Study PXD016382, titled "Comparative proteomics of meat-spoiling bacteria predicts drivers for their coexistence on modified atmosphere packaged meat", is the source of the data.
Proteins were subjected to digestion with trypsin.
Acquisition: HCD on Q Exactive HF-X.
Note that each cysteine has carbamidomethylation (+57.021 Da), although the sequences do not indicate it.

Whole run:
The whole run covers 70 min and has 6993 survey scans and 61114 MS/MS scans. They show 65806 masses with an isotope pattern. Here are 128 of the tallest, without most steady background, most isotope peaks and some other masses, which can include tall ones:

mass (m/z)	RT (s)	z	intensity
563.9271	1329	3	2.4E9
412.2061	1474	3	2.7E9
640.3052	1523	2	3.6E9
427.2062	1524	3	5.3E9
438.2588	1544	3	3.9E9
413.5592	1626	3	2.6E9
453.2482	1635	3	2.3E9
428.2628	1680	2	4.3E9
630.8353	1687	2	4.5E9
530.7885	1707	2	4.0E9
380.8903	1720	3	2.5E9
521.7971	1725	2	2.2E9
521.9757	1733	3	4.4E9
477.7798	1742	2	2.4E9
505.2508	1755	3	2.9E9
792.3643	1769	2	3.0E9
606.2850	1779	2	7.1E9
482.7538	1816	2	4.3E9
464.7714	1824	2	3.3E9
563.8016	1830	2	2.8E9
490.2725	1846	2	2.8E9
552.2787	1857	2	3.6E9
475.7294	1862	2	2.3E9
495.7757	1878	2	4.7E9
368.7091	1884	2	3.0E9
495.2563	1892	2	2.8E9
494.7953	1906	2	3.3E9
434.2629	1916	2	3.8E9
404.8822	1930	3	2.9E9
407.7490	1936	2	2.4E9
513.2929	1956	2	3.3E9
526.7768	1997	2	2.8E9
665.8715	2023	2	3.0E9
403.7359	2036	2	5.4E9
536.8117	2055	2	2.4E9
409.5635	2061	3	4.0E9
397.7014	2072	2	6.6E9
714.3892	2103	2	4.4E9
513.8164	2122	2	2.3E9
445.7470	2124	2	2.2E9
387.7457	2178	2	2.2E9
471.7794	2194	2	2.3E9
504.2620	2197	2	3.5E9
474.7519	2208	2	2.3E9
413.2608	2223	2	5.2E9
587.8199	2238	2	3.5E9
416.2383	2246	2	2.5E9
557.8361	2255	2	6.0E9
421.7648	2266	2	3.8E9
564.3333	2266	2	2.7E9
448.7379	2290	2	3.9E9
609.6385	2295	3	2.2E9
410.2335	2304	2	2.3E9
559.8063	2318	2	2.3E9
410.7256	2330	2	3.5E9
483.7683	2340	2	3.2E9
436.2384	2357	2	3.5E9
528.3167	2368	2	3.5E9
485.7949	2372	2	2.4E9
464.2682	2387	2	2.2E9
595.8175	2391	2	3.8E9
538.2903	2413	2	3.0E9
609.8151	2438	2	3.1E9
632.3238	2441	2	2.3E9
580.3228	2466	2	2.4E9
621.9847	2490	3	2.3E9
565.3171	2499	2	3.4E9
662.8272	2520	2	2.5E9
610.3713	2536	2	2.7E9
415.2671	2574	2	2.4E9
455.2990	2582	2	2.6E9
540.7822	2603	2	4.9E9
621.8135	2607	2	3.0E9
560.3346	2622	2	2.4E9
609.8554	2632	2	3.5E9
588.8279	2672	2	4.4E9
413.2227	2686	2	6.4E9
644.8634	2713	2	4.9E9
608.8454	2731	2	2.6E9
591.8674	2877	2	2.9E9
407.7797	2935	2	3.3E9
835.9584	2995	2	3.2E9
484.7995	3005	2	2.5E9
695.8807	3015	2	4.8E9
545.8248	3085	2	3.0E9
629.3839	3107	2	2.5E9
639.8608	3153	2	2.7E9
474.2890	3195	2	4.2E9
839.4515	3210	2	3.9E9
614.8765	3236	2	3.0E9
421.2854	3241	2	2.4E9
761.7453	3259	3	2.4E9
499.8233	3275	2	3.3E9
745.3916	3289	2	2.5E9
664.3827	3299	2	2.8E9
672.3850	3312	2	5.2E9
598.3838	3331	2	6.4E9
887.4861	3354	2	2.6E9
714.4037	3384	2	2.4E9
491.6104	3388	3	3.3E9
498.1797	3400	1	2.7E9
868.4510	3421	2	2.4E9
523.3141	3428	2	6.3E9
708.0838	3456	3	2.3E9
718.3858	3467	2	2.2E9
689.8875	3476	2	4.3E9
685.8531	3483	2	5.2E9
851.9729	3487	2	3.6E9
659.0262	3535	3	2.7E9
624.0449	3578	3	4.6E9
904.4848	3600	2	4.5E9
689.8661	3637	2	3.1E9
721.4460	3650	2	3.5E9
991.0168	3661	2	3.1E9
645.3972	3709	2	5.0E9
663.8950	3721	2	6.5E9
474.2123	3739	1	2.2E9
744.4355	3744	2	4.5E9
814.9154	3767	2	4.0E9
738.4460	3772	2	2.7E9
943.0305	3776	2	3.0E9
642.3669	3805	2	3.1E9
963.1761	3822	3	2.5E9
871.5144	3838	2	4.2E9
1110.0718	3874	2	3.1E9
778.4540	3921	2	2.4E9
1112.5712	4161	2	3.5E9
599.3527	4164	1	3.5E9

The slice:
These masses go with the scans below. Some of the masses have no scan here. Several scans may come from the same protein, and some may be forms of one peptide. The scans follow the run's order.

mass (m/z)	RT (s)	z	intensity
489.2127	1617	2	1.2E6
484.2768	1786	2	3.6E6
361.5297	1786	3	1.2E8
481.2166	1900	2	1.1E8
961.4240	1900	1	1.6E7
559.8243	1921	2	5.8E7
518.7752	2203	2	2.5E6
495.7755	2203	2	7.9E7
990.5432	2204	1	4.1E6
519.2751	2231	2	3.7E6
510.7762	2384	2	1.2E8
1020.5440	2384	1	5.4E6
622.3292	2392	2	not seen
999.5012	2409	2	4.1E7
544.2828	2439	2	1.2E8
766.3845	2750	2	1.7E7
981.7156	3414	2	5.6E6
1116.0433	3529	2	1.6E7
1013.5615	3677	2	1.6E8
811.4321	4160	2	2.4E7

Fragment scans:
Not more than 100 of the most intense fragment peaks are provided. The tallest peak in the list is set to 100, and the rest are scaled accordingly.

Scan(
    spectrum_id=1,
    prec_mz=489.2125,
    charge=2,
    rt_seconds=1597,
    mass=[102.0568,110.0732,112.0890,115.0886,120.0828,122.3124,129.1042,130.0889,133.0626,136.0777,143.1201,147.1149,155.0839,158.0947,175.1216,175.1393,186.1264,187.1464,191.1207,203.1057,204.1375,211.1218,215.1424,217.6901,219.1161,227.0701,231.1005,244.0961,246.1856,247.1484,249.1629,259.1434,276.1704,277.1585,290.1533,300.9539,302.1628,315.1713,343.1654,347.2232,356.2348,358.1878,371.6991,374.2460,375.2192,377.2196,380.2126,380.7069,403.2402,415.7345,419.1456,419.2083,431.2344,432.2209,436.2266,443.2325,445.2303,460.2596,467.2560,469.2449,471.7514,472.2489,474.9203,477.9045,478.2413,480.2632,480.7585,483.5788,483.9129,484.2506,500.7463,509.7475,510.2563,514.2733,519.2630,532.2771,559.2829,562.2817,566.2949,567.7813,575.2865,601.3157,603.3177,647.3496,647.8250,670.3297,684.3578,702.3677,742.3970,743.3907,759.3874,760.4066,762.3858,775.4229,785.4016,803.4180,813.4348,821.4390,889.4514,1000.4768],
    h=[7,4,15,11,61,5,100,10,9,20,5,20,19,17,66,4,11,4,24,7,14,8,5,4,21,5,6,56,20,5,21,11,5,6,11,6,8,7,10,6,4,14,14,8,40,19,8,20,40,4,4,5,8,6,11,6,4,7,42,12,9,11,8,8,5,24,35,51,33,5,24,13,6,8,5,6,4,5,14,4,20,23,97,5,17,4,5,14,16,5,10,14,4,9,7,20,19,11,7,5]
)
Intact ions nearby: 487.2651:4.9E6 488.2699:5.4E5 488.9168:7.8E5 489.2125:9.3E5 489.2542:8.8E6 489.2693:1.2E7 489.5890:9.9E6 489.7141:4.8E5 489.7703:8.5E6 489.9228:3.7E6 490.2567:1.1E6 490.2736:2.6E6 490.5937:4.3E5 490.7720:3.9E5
Identified fragments: 147.1149 y_1, 244.0961 b_2, 227.0701 b_2-NH3, 136.0777 immonium Y
Top candidate: DQYYNM(ox)K, moderate
From: Peptidase T (pepT, A0A2R8A0R2), if the peptide is right

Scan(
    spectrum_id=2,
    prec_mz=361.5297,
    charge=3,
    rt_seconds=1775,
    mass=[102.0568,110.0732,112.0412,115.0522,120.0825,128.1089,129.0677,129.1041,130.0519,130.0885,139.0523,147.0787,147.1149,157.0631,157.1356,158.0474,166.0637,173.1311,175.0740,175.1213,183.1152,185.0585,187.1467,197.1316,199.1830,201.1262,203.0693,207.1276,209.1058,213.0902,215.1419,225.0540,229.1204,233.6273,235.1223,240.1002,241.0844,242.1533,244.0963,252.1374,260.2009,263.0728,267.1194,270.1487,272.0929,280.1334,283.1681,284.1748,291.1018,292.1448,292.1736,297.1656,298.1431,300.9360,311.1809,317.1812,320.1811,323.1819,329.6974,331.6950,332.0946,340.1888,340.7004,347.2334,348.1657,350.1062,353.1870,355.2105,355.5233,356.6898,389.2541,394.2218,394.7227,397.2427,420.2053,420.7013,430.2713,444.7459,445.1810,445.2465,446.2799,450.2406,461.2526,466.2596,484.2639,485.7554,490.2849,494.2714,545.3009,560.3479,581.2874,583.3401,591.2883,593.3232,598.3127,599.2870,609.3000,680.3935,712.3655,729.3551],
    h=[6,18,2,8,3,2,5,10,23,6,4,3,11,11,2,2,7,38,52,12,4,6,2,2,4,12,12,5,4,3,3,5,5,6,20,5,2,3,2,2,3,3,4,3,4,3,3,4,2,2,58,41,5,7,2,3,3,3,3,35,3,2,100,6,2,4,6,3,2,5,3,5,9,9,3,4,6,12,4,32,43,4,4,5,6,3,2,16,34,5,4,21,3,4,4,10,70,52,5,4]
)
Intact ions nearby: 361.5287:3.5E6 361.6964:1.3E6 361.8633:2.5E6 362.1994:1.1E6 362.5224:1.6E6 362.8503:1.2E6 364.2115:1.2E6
Identified fragments: 175.1213 y_1, 389.2541 y_3, 446.2799 y_4, 583.3401 y_5, 292.1736 y_5^2, 680.3935 y_6, 340.7004 y_6^2, 397.2427 y_7^2, 203.0693 b_2, 283.1681 y_5-H2O^2, 331.6950 y_6-H2O^2, 185.0585 b_2-H2O, 272.0929 b_3-H2O, 175.0740 a_2, 355.5233 prec-H2O^3, 173.1311 internal SI-CO, 183.1152 internal SI-H2O, 187.1467 internal TI-CO, 197.1316 internal TI-H2O, 201.1262 internal SI, 207.1276 internal PH-CO, 215.1419 internal TI, 235.1223 internal PH, 292.1448 internal PHG, 110.0732 immonium H
Top candidate: DSSIPHGTIR, very high
From: Peptidase T (pepT, A0A2R8A0R2)

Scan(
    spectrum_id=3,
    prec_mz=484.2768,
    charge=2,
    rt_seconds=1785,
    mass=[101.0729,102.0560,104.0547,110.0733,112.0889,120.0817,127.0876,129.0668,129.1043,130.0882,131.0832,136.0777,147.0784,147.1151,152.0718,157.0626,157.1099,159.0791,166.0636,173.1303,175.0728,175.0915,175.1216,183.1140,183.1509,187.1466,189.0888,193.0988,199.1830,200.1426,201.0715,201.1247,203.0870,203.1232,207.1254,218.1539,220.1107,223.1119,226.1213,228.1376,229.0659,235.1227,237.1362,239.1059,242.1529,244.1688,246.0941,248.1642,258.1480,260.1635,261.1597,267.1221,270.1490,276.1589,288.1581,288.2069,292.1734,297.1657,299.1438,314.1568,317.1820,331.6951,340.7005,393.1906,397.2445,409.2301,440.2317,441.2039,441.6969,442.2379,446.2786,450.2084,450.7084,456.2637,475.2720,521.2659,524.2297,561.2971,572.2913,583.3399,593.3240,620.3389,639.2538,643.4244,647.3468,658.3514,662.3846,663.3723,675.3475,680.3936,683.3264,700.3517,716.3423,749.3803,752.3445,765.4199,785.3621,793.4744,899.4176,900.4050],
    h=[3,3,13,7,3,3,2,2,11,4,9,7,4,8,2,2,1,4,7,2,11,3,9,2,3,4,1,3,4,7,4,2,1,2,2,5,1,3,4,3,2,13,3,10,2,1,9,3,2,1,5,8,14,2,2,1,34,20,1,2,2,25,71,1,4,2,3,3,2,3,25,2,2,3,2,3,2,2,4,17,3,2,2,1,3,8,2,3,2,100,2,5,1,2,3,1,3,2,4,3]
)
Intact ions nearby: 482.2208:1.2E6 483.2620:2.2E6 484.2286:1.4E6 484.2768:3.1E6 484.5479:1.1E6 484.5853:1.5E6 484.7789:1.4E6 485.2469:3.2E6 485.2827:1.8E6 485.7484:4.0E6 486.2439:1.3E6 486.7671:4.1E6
Compared with scan 2, the neutral mass is about 115.03 Da lighter. The two peak together, so the shorter may have broken off the longer in the ion source. Recurring here: that scan's y_1, y_4, y_5, y_5^2, y_6, y_6^2 and y_7^2.
Identified fragments: 175.1216 y_1, 288.2069 y_2, 446.2786 y_4, 583.3399 y_5, 292.1734 y_5^2, 680.3936 y_6, 340.7005 y_6^2, 793.4744 y_7, 397.2445 y_7^2, 175.0728 b_2, 288.1581 b_3, 157.1099 y_1-H2O, 662.3846 y_6-H2O, 663.3723 y_6-NH3, 331.6951 y_6-H2O^2, 157.0626 b_2-H2O, 270.1490 b_3-H2O, 147.0784 a_2, 260.1635 a_3, 475.2720 prec-H2O^2, 131.0832 internal GT-CO, 159.0791 internal GT, 173.1303 internal SI-CO, 183.1140 internal SI-H2O, 201.1247 internal SI, 207.1254 internal PH-CO, 235.1227 internal PH, 393.1906 internal PHGT, 110.0733 immonium H, 112.0889 immonium R-NH3
Top candidate: SSIPHGTIR, very high
From: Peptidase T (pepT, A0A2R8A0R2)

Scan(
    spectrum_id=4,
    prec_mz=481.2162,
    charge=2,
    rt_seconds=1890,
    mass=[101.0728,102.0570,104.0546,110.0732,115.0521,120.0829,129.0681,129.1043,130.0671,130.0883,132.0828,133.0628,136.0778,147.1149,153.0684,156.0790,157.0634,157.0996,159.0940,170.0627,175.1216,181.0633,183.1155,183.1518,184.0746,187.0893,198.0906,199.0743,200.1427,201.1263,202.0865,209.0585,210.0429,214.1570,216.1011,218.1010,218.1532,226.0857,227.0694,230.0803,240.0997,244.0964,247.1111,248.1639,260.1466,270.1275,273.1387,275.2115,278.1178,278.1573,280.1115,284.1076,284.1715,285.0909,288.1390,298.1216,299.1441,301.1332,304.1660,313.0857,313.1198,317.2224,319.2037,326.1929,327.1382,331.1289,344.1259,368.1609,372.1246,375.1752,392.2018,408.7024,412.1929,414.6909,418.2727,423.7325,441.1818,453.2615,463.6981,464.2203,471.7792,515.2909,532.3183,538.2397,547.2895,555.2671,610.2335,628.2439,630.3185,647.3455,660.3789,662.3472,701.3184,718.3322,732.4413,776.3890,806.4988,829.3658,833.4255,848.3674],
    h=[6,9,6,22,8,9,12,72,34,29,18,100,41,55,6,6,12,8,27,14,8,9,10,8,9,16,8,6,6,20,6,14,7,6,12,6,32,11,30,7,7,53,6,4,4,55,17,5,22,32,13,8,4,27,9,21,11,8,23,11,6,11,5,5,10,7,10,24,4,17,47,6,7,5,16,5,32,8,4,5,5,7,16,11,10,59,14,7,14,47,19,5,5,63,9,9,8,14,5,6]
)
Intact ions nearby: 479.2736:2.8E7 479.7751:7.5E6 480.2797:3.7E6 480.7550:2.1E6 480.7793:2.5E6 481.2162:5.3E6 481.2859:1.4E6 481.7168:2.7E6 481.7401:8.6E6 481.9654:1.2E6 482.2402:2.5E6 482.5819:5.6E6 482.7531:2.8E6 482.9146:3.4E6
Identified fragments: 147.1149 y_1, 278.1573 y_2, 392.2018 y_3, 555.2671 y_4, 718.3322 y_5, 244.0964 b_2, 129.1043 y_1-H2O, 130.0883 y_1-NH3, 260.1466 y_2-H2O, 375.1752 y_3-NH3, 538.2397 y_4-NH3, 829.3658 y_6-NH3, 226.0857 b_2-H2O, 227.0694 b_2-NH3, 216.1011 a_2, 441.1818 internal YYN, 101.0728 immonium Q, 104.0546 immonium M, 136.0778 immonium Y
Top candidate: DQYYNMK, very high
From: Peptidase T (pepT, A0A2R8A0R2)

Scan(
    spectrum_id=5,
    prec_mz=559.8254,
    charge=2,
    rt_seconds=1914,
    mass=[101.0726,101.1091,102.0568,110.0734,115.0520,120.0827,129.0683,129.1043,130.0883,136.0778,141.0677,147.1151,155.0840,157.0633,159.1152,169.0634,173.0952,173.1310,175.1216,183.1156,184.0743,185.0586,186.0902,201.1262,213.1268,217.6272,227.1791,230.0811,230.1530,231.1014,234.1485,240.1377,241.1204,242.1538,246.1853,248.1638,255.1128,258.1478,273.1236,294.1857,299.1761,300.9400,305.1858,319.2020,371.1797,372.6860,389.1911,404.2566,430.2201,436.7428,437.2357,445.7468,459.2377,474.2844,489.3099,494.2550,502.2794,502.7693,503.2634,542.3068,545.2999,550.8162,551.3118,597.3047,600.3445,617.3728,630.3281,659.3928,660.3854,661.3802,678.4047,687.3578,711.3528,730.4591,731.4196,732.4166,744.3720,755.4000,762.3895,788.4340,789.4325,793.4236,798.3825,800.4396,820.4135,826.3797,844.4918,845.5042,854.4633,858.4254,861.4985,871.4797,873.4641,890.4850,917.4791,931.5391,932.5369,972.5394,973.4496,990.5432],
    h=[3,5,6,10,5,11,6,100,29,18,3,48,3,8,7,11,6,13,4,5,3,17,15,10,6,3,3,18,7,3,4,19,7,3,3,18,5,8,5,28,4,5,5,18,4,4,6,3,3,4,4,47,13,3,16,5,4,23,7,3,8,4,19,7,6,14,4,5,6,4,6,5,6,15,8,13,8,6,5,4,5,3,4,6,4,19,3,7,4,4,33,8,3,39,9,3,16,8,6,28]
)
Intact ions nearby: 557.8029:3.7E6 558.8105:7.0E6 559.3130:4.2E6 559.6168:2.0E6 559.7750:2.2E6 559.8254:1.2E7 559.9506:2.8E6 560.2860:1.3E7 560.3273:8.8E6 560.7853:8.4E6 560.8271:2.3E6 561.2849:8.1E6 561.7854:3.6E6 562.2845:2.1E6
Identified fragments: 147.1151 y_1, 248.1638 y_2, 319.2020 y_3, 489.3099 y_5, 617.3728 y_6, 730.4591 y_7, 861.4985 y_8, 990.5432 y_9, 258.1478 b_2, 389.1911 b_3, 502.2794 b_4, 687.3578 b_6, 800.4396 b_7, 871.4797 b_8, 972.5394 b_9, 129.1043 y_1-H2O, 130.0883 y_1-NH3, 600.3445 y_6-NH3, 240.1377 b_2-H2O, 241.1204 b_2-NH3, 371.1797 b_3-H2O, 854.4633 b_8-NH3, 101.1091 a_1, 230.1530 a_2, 474.2844 a_4, 550.8162 prec-H2O^2, 551.3118 prec-NH3^2, 242.1538 internal GIA, 299.1761 internal IQG, 430.2201 internal MIQG, 101.0726 immonium Q, 102.0568 immonium E
Top candidate: KEMIQGIATK, very high
From: Peptidase T (pepT, A0A2R8A0R2)
Likely co-fragmented peptide: GQSLAQQVASK (2+), giving 186.0902 b_2, 234.1485 y_2, 273.1236 b_3, 305.1858 y_3, 404.2566 y_4, 731.4196 y_7, 931.5391 y_9

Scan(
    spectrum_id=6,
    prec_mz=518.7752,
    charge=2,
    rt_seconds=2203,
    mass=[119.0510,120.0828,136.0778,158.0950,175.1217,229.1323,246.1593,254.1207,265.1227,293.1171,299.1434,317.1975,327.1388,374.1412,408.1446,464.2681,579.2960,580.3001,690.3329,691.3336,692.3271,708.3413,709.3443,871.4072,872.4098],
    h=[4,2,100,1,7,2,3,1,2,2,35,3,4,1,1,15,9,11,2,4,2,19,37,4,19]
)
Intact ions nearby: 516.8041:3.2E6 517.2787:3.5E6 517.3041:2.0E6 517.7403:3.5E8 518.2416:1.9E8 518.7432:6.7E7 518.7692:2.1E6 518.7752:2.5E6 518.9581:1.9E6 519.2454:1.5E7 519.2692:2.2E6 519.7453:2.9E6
Identified fragments: 175.1217 y_1, 158.0950 y_1-NH3, 136.0778 immonium Y
Top candidate: M(ox)YQNLVPR, low
From: Peptidase T (pepT, A0A2R8A0R2), if the peptide is right

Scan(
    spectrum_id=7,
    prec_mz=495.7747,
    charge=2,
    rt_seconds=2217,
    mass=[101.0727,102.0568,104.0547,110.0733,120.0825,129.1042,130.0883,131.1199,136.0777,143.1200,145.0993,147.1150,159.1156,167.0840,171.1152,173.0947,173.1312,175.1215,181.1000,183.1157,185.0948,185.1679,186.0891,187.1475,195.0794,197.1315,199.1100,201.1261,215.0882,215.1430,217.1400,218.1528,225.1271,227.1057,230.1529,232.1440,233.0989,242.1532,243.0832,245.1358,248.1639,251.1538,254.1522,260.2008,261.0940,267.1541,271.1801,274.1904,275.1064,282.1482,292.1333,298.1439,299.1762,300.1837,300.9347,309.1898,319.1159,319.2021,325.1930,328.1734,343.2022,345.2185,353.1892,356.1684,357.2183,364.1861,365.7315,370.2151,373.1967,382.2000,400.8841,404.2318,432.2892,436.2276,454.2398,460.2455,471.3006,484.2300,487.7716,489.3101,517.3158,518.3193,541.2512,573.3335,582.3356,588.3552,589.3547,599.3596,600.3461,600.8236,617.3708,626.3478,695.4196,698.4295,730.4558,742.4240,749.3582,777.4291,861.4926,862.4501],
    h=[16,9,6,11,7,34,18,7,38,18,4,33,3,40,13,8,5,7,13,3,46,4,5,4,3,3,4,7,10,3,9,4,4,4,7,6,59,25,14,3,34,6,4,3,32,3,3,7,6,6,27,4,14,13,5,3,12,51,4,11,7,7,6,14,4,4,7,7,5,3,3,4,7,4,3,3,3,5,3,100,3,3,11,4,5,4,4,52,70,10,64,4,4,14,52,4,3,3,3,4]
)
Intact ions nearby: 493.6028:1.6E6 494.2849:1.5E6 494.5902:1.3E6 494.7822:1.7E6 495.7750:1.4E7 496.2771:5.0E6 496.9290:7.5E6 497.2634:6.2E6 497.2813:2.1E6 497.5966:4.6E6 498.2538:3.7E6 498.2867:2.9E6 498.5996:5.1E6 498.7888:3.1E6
Against scan 5, this peptide measures about 128.10 Da lighter. Recurring here: that scan's y_1, y_2, y_3, y_5, y_6, y_7 and y_8. Shifted by that mass: that scan's b_3 to 261.0940 (b_2 here).
Identified fragments: 147.1150 y_1, 248.1639 y_2, 319.2021 y_3, 432.2892 y_4, 489.3101 y_5, 617.3708 y_6, 309.1898 y_6^2, 730.4558 y_7, 365.7315 y_7^2, 861.4926 y_8, 261.0940 b_2, 129.1042 y_1-H2O, 130.0883 y_1-NH3, 230.1529 y_2-H2O, 471.3006 y_5-H2O, 599.3596 y_6-H2O, 600.3461 y_6-NH3, 300.1837 y_6-H2O^2, 357.2183 y_7-NH3^2, 243.0832 b_2-H2O, 356.1684 b_3-H2O, 484.2300 b_4-H2O, 541.2512 b_5-H2O, 102.0568 a_1, 233.0989 a_2, 143.1200 internal GI-CO, 145.0993 internal AT-CO, 171.1152 internal GI, 173.0947 internal AT, 186.0891 internal QG, 217.1400 internal MI-CO, 242.1532 internal IQ, 245.1358 internal MI, 299.1762 internal IQG, 343.2022 internal GIAT, 370.2151 internal QGIA, 373.1967 internal MIQ, 101.0727 immonium Q, 104.0547 immonium M
Top candidate: EMIQGIATK, very high
From: Peptidase T (pepT, A0A2R8A0R2)

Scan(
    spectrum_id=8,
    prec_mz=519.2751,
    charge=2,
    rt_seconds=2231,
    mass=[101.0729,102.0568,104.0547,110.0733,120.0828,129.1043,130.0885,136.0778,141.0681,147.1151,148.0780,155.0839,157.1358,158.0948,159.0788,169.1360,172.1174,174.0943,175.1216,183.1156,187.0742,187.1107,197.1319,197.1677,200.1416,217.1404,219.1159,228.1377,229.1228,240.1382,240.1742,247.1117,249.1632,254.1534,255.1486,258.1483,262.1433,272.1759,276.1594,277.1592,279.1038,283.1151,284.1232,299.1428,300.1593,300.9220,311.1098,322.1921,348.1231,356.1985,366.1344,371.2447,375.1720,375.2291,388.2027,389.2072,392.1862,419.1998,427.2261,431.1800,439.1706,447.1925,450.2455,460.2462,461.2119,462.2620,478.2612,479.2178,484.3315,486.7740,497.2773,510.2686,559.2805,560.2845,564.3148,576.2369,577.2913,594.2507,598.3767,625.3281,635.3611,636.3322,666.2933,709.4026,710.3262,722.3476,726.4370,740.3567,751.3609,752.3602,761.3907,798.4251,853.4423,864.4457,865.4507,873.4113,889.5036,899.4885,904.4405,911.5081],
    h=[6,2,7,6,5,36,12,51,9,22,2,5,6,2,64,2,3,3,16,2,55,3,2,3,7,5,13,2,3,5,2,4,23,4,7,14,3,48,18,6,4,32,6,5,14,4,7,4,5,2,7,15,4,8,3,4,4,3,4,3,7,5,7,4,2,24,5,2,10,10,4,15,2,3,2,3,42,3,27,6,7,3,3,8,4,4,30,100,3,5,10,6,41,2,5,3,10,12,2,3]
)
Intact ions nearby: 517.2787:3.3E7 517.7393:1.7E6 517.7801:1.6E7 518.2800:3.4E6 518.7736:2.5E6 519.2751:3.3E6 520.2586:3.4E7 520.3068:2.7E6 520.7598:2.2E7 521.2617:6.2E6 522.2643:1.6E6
Identified fragments: 175.1216 y_1, 272.1759 y_2, 371.2447 y_3, 484.3315 y_4, 598.3767 y_5, 726.4370 y_6, 889.5036 y_7, 311.1098 b_2, 439.1706 b_3, 158.0948 y_1-NH3, 255.1486 y_2-NH3, 709.4026 y_6-NH3, 247.1117 b_2-CH4SO, 375.1720 b_3-CH4SO, 798.4251 b_7-CH4SO, 283.1151 a_2, 486.7740 prec-CH4SO^2, 356.1985 internal QNL, 101.0729 immonium Q, 104.0547 immonium M, 136.0778 immonium Y
Top candidate: M(ox)YQNLVPR at M+1, very high
From: Peptidase T (pepT, A0A2R8A0R2)

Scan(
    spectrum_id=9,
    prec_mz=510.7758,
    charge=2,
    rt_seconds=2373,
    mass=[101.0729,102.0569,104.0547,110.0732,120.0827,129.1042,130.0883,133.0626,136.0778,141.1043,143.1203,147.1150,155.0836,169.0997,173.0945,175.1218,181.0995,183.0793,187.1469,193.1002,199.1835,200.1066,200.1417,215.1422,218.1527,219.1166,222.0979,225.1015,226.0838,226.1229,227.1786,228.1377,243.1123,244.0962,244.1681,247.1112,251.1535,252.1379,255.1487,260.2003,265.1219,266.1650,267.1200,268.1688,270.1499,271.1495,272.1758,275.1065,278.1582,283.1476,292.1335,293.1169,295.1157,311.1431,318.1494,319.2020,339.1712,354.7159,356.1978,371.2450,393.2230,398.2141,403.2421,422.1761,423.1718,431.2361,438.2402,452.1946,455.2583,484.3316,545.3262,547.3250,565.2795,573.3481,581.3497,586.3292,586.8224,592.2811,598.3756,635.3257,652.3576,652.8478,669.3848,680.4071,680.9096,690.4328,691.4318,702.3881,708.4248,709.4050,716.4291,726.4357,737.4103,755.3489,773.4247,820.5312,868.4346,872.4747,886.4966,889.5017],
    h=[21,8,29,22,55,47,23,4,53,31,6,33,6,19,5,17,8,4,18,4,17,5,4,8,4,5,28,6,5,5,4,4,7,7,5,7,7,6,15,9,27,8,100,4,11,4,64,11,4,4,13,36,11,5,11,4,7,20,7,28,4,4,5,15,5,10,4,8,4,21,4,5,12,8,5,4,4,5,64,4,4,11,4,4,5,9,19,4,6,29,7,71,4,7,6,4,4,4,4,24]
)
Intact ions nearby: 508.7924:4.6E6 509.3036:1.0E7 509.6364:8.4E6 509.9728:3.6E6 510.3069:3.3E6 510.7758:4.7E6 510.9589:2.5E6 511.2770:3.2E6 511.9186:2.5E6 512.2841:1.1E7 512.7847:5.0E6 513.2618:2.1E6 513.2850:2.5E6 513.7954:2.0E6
Identified fragments: 175.1218 y_1, 272.1758 y_2, 371.2450 y_3, 484.3316 y_4, 598.3756 y_5, 726.4357 y_6, 889.5017 y_7, 295.1157 b_2, 423.1718 b_3, 255.1487 y_2-NH3, 581.3497 y_5-NH3, 709.4050 y_6-NH3, 872.4747 y_7-NH3, 267.1200 a_2, 356.1978 internal QNL, 101.0729 immonium Q, 104.0547 immonium M, 136.0778 immonium Y
Top candidate: MYQNLVPR, very high
From: Peptidase T (pepT, A0A2R8A0R2)

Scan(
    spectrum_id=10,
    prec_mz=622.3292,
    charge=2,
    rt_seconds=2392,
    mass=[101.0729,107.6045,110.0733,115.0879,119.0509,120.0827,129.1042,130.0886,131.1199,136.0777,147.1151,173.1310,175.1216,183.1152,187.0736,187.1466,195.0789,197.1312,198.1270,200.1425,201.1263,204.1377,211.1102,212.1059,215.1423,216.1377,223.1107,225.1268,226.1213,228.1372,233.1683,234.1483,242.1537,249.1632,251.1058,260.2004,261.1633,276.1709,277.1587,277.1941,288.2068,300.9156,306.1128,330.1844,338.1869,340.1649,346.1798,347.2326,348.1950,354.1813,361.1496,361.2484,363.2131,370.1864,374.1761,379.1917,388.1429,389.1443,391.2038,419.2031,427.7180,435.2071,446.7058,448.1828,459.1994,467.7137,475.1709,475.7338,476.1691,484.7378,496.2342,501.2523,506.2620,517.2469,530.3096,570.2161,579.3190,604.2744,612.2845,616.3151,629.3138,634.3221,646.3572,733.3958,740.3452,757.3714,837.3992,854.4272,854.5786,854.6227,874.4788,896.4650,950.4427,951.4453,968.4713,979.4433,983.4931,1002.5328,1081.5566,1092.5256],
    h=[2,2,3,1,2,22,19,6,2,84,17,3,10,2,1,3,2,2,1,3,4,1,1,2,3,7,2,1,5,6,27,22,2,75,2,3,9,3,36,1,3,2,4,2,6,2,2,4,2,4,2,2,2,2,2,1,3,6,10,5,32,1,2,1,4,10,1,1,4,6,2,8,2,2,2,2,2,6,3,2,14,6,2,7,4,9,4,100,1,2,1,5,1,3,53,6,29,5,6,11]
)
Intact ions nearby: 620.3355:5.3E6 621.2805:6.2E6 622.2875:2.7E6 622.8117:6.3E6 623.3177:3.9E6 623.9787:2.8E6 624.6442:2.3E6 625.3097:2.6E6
Identified fragments: 175.1216 y_1, 276.1709 y_2, 506.2620 y_4, 634.3221 y_5, 733.3958 y_6, 896.4650 y_7, 983.4931 y_8, 261.1633 b_2, 348.1950 b_3, 968.4713 b_8, 616.3151 y_5-H2O, 330.1844 b_3-H2O, 951.4453 b_8-NH3, 233.1683 a_2, 101.0729 immonium Q, 120.0827 immonium F, 136.0777 immonium Y
Top candidate: FISYVQTETR, very high
From: Peptidase T (pepT, A0A2R8A0R2)
Likely co-fragmented peptide: YLNPQQYYR (2+), giving 277.1587 b_2, 338.1869 y_2, 391.2038 b_3, 501.2523 y_3, 629.3138 y_4, 757.3714 y_5, 854.4272 y_6, 1081.5566 y_8

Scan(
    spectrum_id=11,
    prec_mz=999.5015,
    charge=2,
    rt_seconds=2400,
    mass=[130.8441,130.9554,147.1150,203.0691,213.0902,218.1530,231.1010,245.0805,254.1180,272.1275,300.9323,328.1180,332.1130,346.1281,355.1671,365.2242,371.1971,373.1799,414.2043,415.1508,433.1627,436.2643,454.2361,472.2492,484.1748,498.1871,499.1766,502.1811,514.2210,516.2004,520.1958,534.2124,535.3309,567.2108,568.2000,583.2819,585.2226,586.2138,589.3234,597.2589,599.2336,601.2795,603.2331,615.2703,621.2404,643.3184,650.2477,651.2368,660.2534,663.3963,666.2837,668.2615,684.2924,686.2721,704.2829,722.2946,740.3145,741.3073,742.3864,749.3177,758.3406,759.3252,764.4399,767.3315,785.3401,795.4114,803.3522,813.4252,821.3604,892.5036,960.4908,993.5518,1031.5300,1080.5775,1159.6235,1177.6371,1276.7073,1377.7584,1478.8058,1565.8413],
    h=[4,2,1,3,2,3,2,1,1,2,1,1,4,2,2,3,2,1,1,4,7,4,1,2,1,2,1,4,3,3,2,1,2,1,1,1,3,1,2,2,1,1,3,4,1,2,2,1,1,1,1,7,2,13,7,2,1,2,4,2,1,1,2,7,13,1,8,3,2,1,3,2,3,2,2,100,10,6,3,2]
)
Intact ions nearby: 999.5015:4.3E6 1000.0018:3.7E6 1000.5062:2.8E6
Identified fragments: 147.1150 y_1, 218.1530 y_2, 365.2242 y_3, 436.2643 y_4, 535.3309 y_5, 663.3963 y_6, 764.4399 y_7, 892.5036 y_8, 993.5518 y_9, 1080.5775 y_10, 1177.6371 y_11, 589.3234 y_11^2, 1276.7073 y_12, 1377.7584 y_13, 1478.8058 y_14, 1565.8413 y_15, 203.0691 b_2, 332.1130 b_3, 433.1627 b_4, 520.1958 b_5, 621.2404 b_6, 722.2946 b_7, 821.3604 b_8, 1159.6235 y_11-H2O, 415.1508 b_4-H2O, 502.1811 b_5-H2O, 603.2331 b_6-H2O, 704.2829 b_7-H2O, 803.3522 b_8-H2O, 213.0902 internal ET-H2O, 231.1010 internal ET, 245.0805 internal DE, 328.1180 internal DET-H2O, 346.1281 internal DET, 414.2043 internal PSTQ, 643.3184 internal PSTQTQ
Top candidate: SDETSTTVPSTQTQVAFAK, very high
From: Peptidase T (pepT, A0A2R8A0R2)

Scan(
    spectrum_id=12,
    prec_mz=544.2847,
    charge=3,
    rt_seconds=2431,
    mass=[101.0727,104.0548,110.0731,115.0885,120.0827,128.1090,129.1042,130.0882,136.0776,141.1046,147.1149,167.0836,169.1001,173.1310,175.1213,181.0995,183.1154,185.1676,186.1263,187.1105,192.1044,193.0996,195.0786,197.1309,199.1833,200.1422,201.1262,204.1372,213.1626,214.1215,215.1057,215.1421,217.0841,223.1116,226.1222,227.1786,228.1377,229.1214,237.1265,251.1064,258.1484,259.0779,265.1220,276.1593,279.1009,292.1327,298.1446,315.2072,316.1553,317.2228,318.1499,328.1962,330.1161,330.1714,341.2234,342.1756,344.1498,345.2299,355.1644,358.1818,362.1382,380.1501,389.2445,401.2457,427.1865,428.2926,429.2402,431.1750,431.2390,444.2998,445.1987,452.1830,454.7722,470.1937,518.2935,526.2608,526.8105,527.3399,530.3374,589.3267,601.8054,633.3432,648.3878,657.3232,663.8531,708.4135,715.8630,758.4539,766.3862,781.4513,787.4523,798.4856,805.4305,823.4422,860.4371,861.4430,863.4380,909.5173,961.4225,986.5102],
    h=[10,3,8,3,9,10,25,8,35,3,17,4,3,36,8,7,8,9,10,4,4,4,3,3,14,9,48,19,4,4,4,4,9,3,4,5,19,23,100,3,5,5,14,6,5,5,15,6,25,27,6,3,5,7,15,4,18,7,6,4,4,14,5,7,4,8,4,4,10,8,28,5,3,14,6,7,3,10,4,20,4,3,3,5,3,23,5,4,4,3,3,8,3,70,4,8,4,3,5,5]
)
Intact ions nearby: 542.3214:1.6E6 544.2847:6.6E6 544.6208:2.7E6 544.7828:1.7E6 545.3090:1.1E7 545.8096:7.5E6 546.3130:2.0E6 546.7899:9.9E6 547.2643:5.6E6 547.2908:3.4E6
Identified fragments: 147.1149 y_1, 961.4225 y_7, 601.8054 y_9^2, 715.8630 y_11^2, 766.3862 y_12^2, 201.1262 b_2, 429.2402 b_4, 129.1042 y_1-H2O, 130.0882 y_1-NH3, 657.3232 y_10-H2O^2, 183.1154 b_2-H2O, 173.1310 a_2, 401.2457 a_4, 101.0727 immonium Q, 104.0548 immonium M, 136.0776 immonium Y
Top candidate: VTVELKDQYYNMK, high
From: Peptidase T (pepT, A0A2R8A0R2)
Likely co-fragmented peptide: TYDYTVGIR (2+), giving 175.1213 y_1, 265.1220 b_2, 345.2299 y_3, 380.1501 b_3, 444.2998 y_4, 708.4135 y_6, 823.4422 y_7, 986.5102 y_8

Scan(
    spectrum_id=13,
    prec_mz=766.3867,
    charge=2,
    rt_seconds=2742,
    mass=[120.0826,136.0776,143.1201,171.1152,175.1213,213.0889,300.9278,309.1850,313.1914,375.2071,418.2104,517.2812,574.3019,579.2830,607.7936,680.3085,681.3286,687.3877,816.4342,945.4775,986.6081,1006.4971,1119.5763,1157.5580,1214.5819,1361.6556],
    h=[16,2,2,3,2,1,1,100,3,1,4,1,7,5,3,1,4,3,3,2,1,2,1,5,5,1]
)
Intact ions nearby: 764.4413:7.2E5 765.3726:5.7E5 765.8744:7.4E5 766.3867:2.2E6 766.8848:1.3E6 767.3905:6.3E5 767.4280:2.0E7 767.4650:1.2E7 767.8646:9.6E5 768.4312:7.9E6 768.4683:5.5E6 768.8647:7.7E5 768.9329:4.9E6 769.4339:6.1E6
Identified fragments: 175.1213 y_1, 418.2104 y_4, 517.2812 y_5, 574.3019 y_6, 687.3877 y_7, 816.4342 y_8, 945.4775 y_9, 1157.5580 y_11, 579.2830 y_11^2, 1214.5819 y_12, 607.7936 y_12^2, 1361.6556 y_13, 681.3286 y_13^2, 171.1152 b_2, 375.2071 b_4, 143.1201 a_2, 120.0826 immonium F
Top candidate: VAFGPDEEIGVGADR, very high
From: Peptidase T (pepT, A0A2R8A0R2)

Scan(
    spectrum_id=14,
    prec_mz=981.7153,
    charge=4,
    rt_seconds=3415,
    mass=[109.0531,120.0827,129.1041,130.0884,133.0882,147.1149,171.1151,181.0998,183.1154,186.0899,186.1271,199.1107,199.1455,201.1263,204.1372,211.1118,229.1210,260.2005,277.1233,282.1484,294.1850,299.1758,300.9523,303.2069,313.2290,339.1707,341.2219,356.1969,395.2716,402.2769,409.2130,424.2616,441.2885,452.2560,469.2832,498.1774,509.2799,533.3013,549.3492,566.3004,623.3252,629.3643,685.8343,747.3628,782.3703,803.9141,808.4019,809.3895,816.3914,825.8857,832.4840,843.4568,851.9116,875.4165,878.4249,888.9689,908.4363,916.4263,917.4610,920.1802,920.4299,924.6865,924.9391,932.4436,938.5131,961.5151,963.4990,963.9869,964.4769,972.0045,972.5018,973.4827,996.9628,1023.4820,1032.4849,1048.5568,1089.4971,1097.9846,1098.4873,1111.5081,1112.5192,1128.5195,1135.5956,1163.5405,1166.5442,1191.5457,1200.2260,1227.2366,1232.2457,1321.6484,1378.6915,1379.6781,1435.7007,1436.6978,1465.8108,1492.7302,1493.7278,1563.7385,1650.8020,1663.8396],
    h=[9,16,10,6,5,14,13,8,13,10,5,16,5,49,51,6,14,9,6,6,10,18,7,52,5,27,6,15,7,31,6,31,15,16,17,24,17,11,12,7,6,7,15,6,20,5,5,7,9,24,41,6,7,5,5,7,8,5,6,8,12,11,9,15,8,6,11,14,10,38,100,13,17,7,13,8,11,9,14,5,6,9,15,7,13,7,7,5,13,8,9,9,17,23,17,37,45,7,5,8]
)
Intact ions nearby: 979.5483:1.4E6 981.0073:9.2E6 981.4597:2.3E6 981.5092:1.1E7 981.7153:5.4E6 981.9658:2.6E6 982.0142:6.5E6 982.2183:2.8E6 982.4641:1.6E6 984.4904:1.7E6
Identified fragments: 147.1149 y_1, 260.2005 y_2, 533.3013 y_5, 1191.5457 y_10, 1563.7385 y_13, 782.3703 y_13^2, 825.8857 y_14^2, 875.4165 y_15^2, 932.4436 y_16^2, 996.9628 y_17^2, 1032.4849 y_18^2, 1089.4971 y_19^2, 1128.5195 y_30^3, 1232.2457 y_33^3, 229.1210 b_2, 129.1041 y_1-H2O, 130.0884 y_1-NH3, 1023.4820 y_18-H2O^2, 211.1118 b_2-H2O, 409.2130 b_4-H2O, 201.1263 a_2, 120.0827 immonium F
Top candidate: EVPTIGFIAHMDTADFNAENVSPQFHENYDGSEIK at M+1, moderate or EVPTIGFIAHMDTADFN(deam)AENVSPQFHENYDGSEIK, very low
From: Peptidase T (pepT, A0A2R8A0R2)

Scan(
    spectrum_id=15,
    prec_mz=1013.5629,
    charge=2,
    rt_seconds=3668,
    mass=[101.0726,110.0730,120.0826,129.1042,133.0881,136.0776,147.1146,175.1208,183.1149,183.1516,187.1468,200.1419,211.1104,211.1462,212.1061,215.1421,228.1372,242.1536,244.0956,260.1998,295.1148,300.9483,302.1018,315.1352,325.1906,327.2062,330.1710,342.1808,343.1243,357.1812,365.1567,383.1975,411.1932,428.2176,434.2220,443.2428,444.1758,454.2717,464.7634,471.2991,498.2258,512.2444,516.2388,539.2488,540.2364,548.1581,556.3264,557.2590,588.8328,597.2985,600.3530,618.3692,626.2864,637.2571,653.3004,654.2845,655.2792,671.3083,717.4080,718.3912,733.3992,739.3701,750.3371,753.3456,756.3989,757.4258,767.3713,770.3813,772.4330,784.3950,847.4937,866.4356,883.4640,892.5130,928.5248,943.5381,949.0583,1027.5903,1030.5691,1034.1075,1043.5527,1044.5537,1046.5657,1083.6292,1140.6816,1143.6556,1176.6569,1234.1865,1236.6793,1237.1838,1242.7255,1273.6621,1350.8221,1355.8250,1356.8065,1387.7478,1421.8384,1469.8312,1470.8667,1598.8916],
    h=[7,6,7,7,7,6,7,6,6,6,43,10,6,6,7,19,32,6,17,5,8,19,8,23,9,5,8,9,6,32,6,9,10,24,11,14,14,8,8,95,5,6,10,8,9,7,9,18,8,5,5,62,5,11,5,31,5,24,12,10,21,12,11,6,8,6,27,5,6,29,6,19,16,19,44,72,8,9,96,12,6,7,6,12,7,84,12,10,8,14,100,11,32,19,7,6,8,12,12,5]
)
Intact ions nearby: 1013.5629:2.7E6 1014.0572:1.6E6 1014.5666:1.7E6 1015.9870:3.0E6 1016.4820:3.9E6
Identified fragments: 147.1146 y_1, 260.1998 y_2, 471.2991 y_4, 618.3692 y_5, 733.3992 y_6, 943.5381 y_8, 1030.5691 y_9, 1143.6556 y_10, 1242.7255 y_11, 1598.8916 y_14, 228.1372 b_2, 357.1812 b_3, 428.2176 b_4, 557.2590 b_5, 671.3083 b_6, 784.3950 b_7, 883.4640 b_8, 129.1042 y_1-H2O, 454.2717 y_4-NH3, 211.1104 b_2-NH3, 411.1932 b_4-NH3, 539.2488 b_5-H2O, 540.2364 b_5-NH3, 653.3004 b_6-H2O, 654.2845 b_6-NH3, 767.3713 b_7-NH3, 866.4356 b_8-NH3, 200.1419 a_2, 756.3989 a_7, 183.1516 internal PI-CO, 211.1462 internal PI, 212.1061 internal PN, 244.0956 internal NE, 315.1352 internal NEA, 325.1906 internal PNL, 327.2062 internal NIV, 444.1758 internal NEAE, 120.0826 immonium F
Top candidate: LNEAENIVLSPIDFPNLK, very high
From: Peptidase T (pepT, A0A2R8A0R2)

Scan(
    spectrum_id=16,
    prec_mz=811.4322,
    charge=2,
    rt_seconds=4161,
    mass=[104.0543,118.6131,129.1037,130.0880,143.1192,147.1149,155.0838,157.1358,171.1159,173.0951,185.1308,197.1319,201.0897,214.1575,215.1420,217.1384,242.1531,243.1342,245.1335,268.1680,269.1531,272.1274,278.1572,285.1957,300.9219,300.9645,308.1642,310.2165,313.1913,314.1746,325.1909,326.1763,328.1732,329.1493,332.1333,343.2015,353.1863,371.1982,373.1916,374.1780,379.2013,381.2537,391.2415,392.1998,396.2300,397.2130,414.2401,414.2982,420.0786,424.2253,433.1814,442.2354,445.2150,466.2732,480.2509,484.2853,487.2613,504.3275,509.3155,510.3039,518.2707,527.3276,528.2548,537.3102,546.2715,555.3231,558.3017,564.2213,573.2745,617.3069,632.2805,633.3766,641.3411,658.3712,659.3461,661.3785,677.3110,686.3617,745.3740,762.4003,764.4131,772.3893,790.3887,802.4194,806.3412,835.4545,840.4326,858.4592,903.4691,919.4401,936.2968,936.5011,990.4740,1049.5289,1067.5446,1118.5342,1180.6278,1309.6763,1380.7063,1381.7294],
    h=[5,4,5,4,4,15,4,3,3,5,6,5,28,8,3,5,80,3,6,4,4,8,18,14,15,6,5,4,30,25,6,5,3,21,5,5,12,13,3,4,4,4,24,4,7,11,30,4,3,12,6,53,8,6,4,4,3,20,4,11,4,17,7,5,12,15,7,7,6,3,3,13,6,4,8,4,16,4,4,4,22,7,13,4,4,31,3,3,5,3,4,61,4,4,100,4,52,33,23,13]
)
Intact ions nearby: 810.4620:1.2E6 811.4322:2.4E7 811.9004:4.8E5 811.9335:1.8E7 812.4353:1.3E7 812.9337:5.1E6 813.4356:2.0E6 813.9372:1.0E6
Identified fragments: 147.1149 y_1, 278.1572 y_2, 391.2415 y_3, 504.3275 y_4, 633.3766 y_5, 764.4131 y_6, 835.4545 y_7, 936.5011 y_8, 1067.5446 y_9, 1180.6278 y_10, 1309.6763 y_11, 1380.7063 y_12, 242.1531 b_3, 313.1913 b_4, 442.2354 b_5, 555.3231 b_6, 686.3617 b_7, 858.4592 b_9, 1118.5342 b_11, 129.1037 y_1-H2O, 130.0880 y_1-NH3, 1049.5289 y_9-H2O, 424.2253 b_5-H2O, 537.3102 b_6-H2O, 840.4326 b_9-H2O, 214.1575 a_3, 285.1957 a_4, 414.2401 a_5, 527.3276 a_6, 658.3712 a_7, 802.4194 prec-H2O^2, 143.1192 internal GI-CO, 155.0838 internal TA-H2O, 157.1358 internal IA-CO, 171.1159 internal GI, 173.0951 internal TA, 185.1308 internal IA, 201.0897 internal AE, 217.1384 internal IM-CO, 245.1335 internal IM, 314.1746 internal IAE, 332.1333 internal AME, 371.1982 internal GIAE, 374.1780 internal EIM, 433.1814 internal TAME, 445.2150 internal AEIM, 487.2613 internal MEIL, 104.0543 immonium M
Top candidate: AGIAEIMTAMEILMK, very high
From: Peptidase T (pepT, A0A2R8A0R2)

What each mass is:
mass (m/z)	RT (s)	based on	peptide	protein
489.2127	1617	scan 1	DQYYNM(ox)K (uncertain)	pepT, if the peptide is right
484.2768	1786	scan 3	SSIPHGTIR	pepT
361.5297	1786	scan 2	DSSIPHGTIR	pepT
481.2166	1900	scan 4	DQYYNMK	pepT
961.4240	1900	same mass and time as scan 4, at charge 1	DQYYNMK	pepT
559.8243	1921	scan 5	KEMIQGIATK	pepT
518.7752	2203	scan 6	M(ox)YQNLVPR (uncertain)	pepT, if the peptide is right
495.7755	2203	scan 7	EMIQGIATK	pepT
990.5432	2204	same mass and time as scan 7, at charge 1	EMIQGIATK	pepT
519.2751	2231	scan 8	M(ox)YQNLVPR at M+1	pepT
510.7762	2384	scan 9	MYQNLVPR	pepT
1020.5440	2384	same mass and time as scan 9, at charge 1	MYQNLVPR	pepT
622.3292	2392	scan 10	FISYVQTETR	pepT
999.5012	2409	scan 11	SDETSTTVPSTQTQVAFAK	pepT
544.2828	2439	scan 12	VTVELKDQYYNMK	pepT
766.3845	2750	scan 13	VAFGPDEEIGVGADR	pepT
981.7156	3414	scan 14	EVPTIGFIAHMDTADFNAENVSPQFHENYDGSEIK at M+1 (uncertain)	pepT
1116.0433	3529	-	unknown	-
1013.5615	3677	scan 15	LNEAENIVLSPIDFPNLK	pepT
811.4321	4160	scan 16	AGIAEIMTAMEILMK	pepT

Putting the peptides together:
- Scans 2, 3, 4, 5, 7, 8, 9, 10, 11, 12, 13, 14, 15 and 16: 13 peptides of Peptidase T (pepT, A0A2R8A0R2). These scans cover residues 1-37, 71-123, 145-184, 294-303 and 313-325 of its 408 residues. Scans 1 and 6 may belong here too.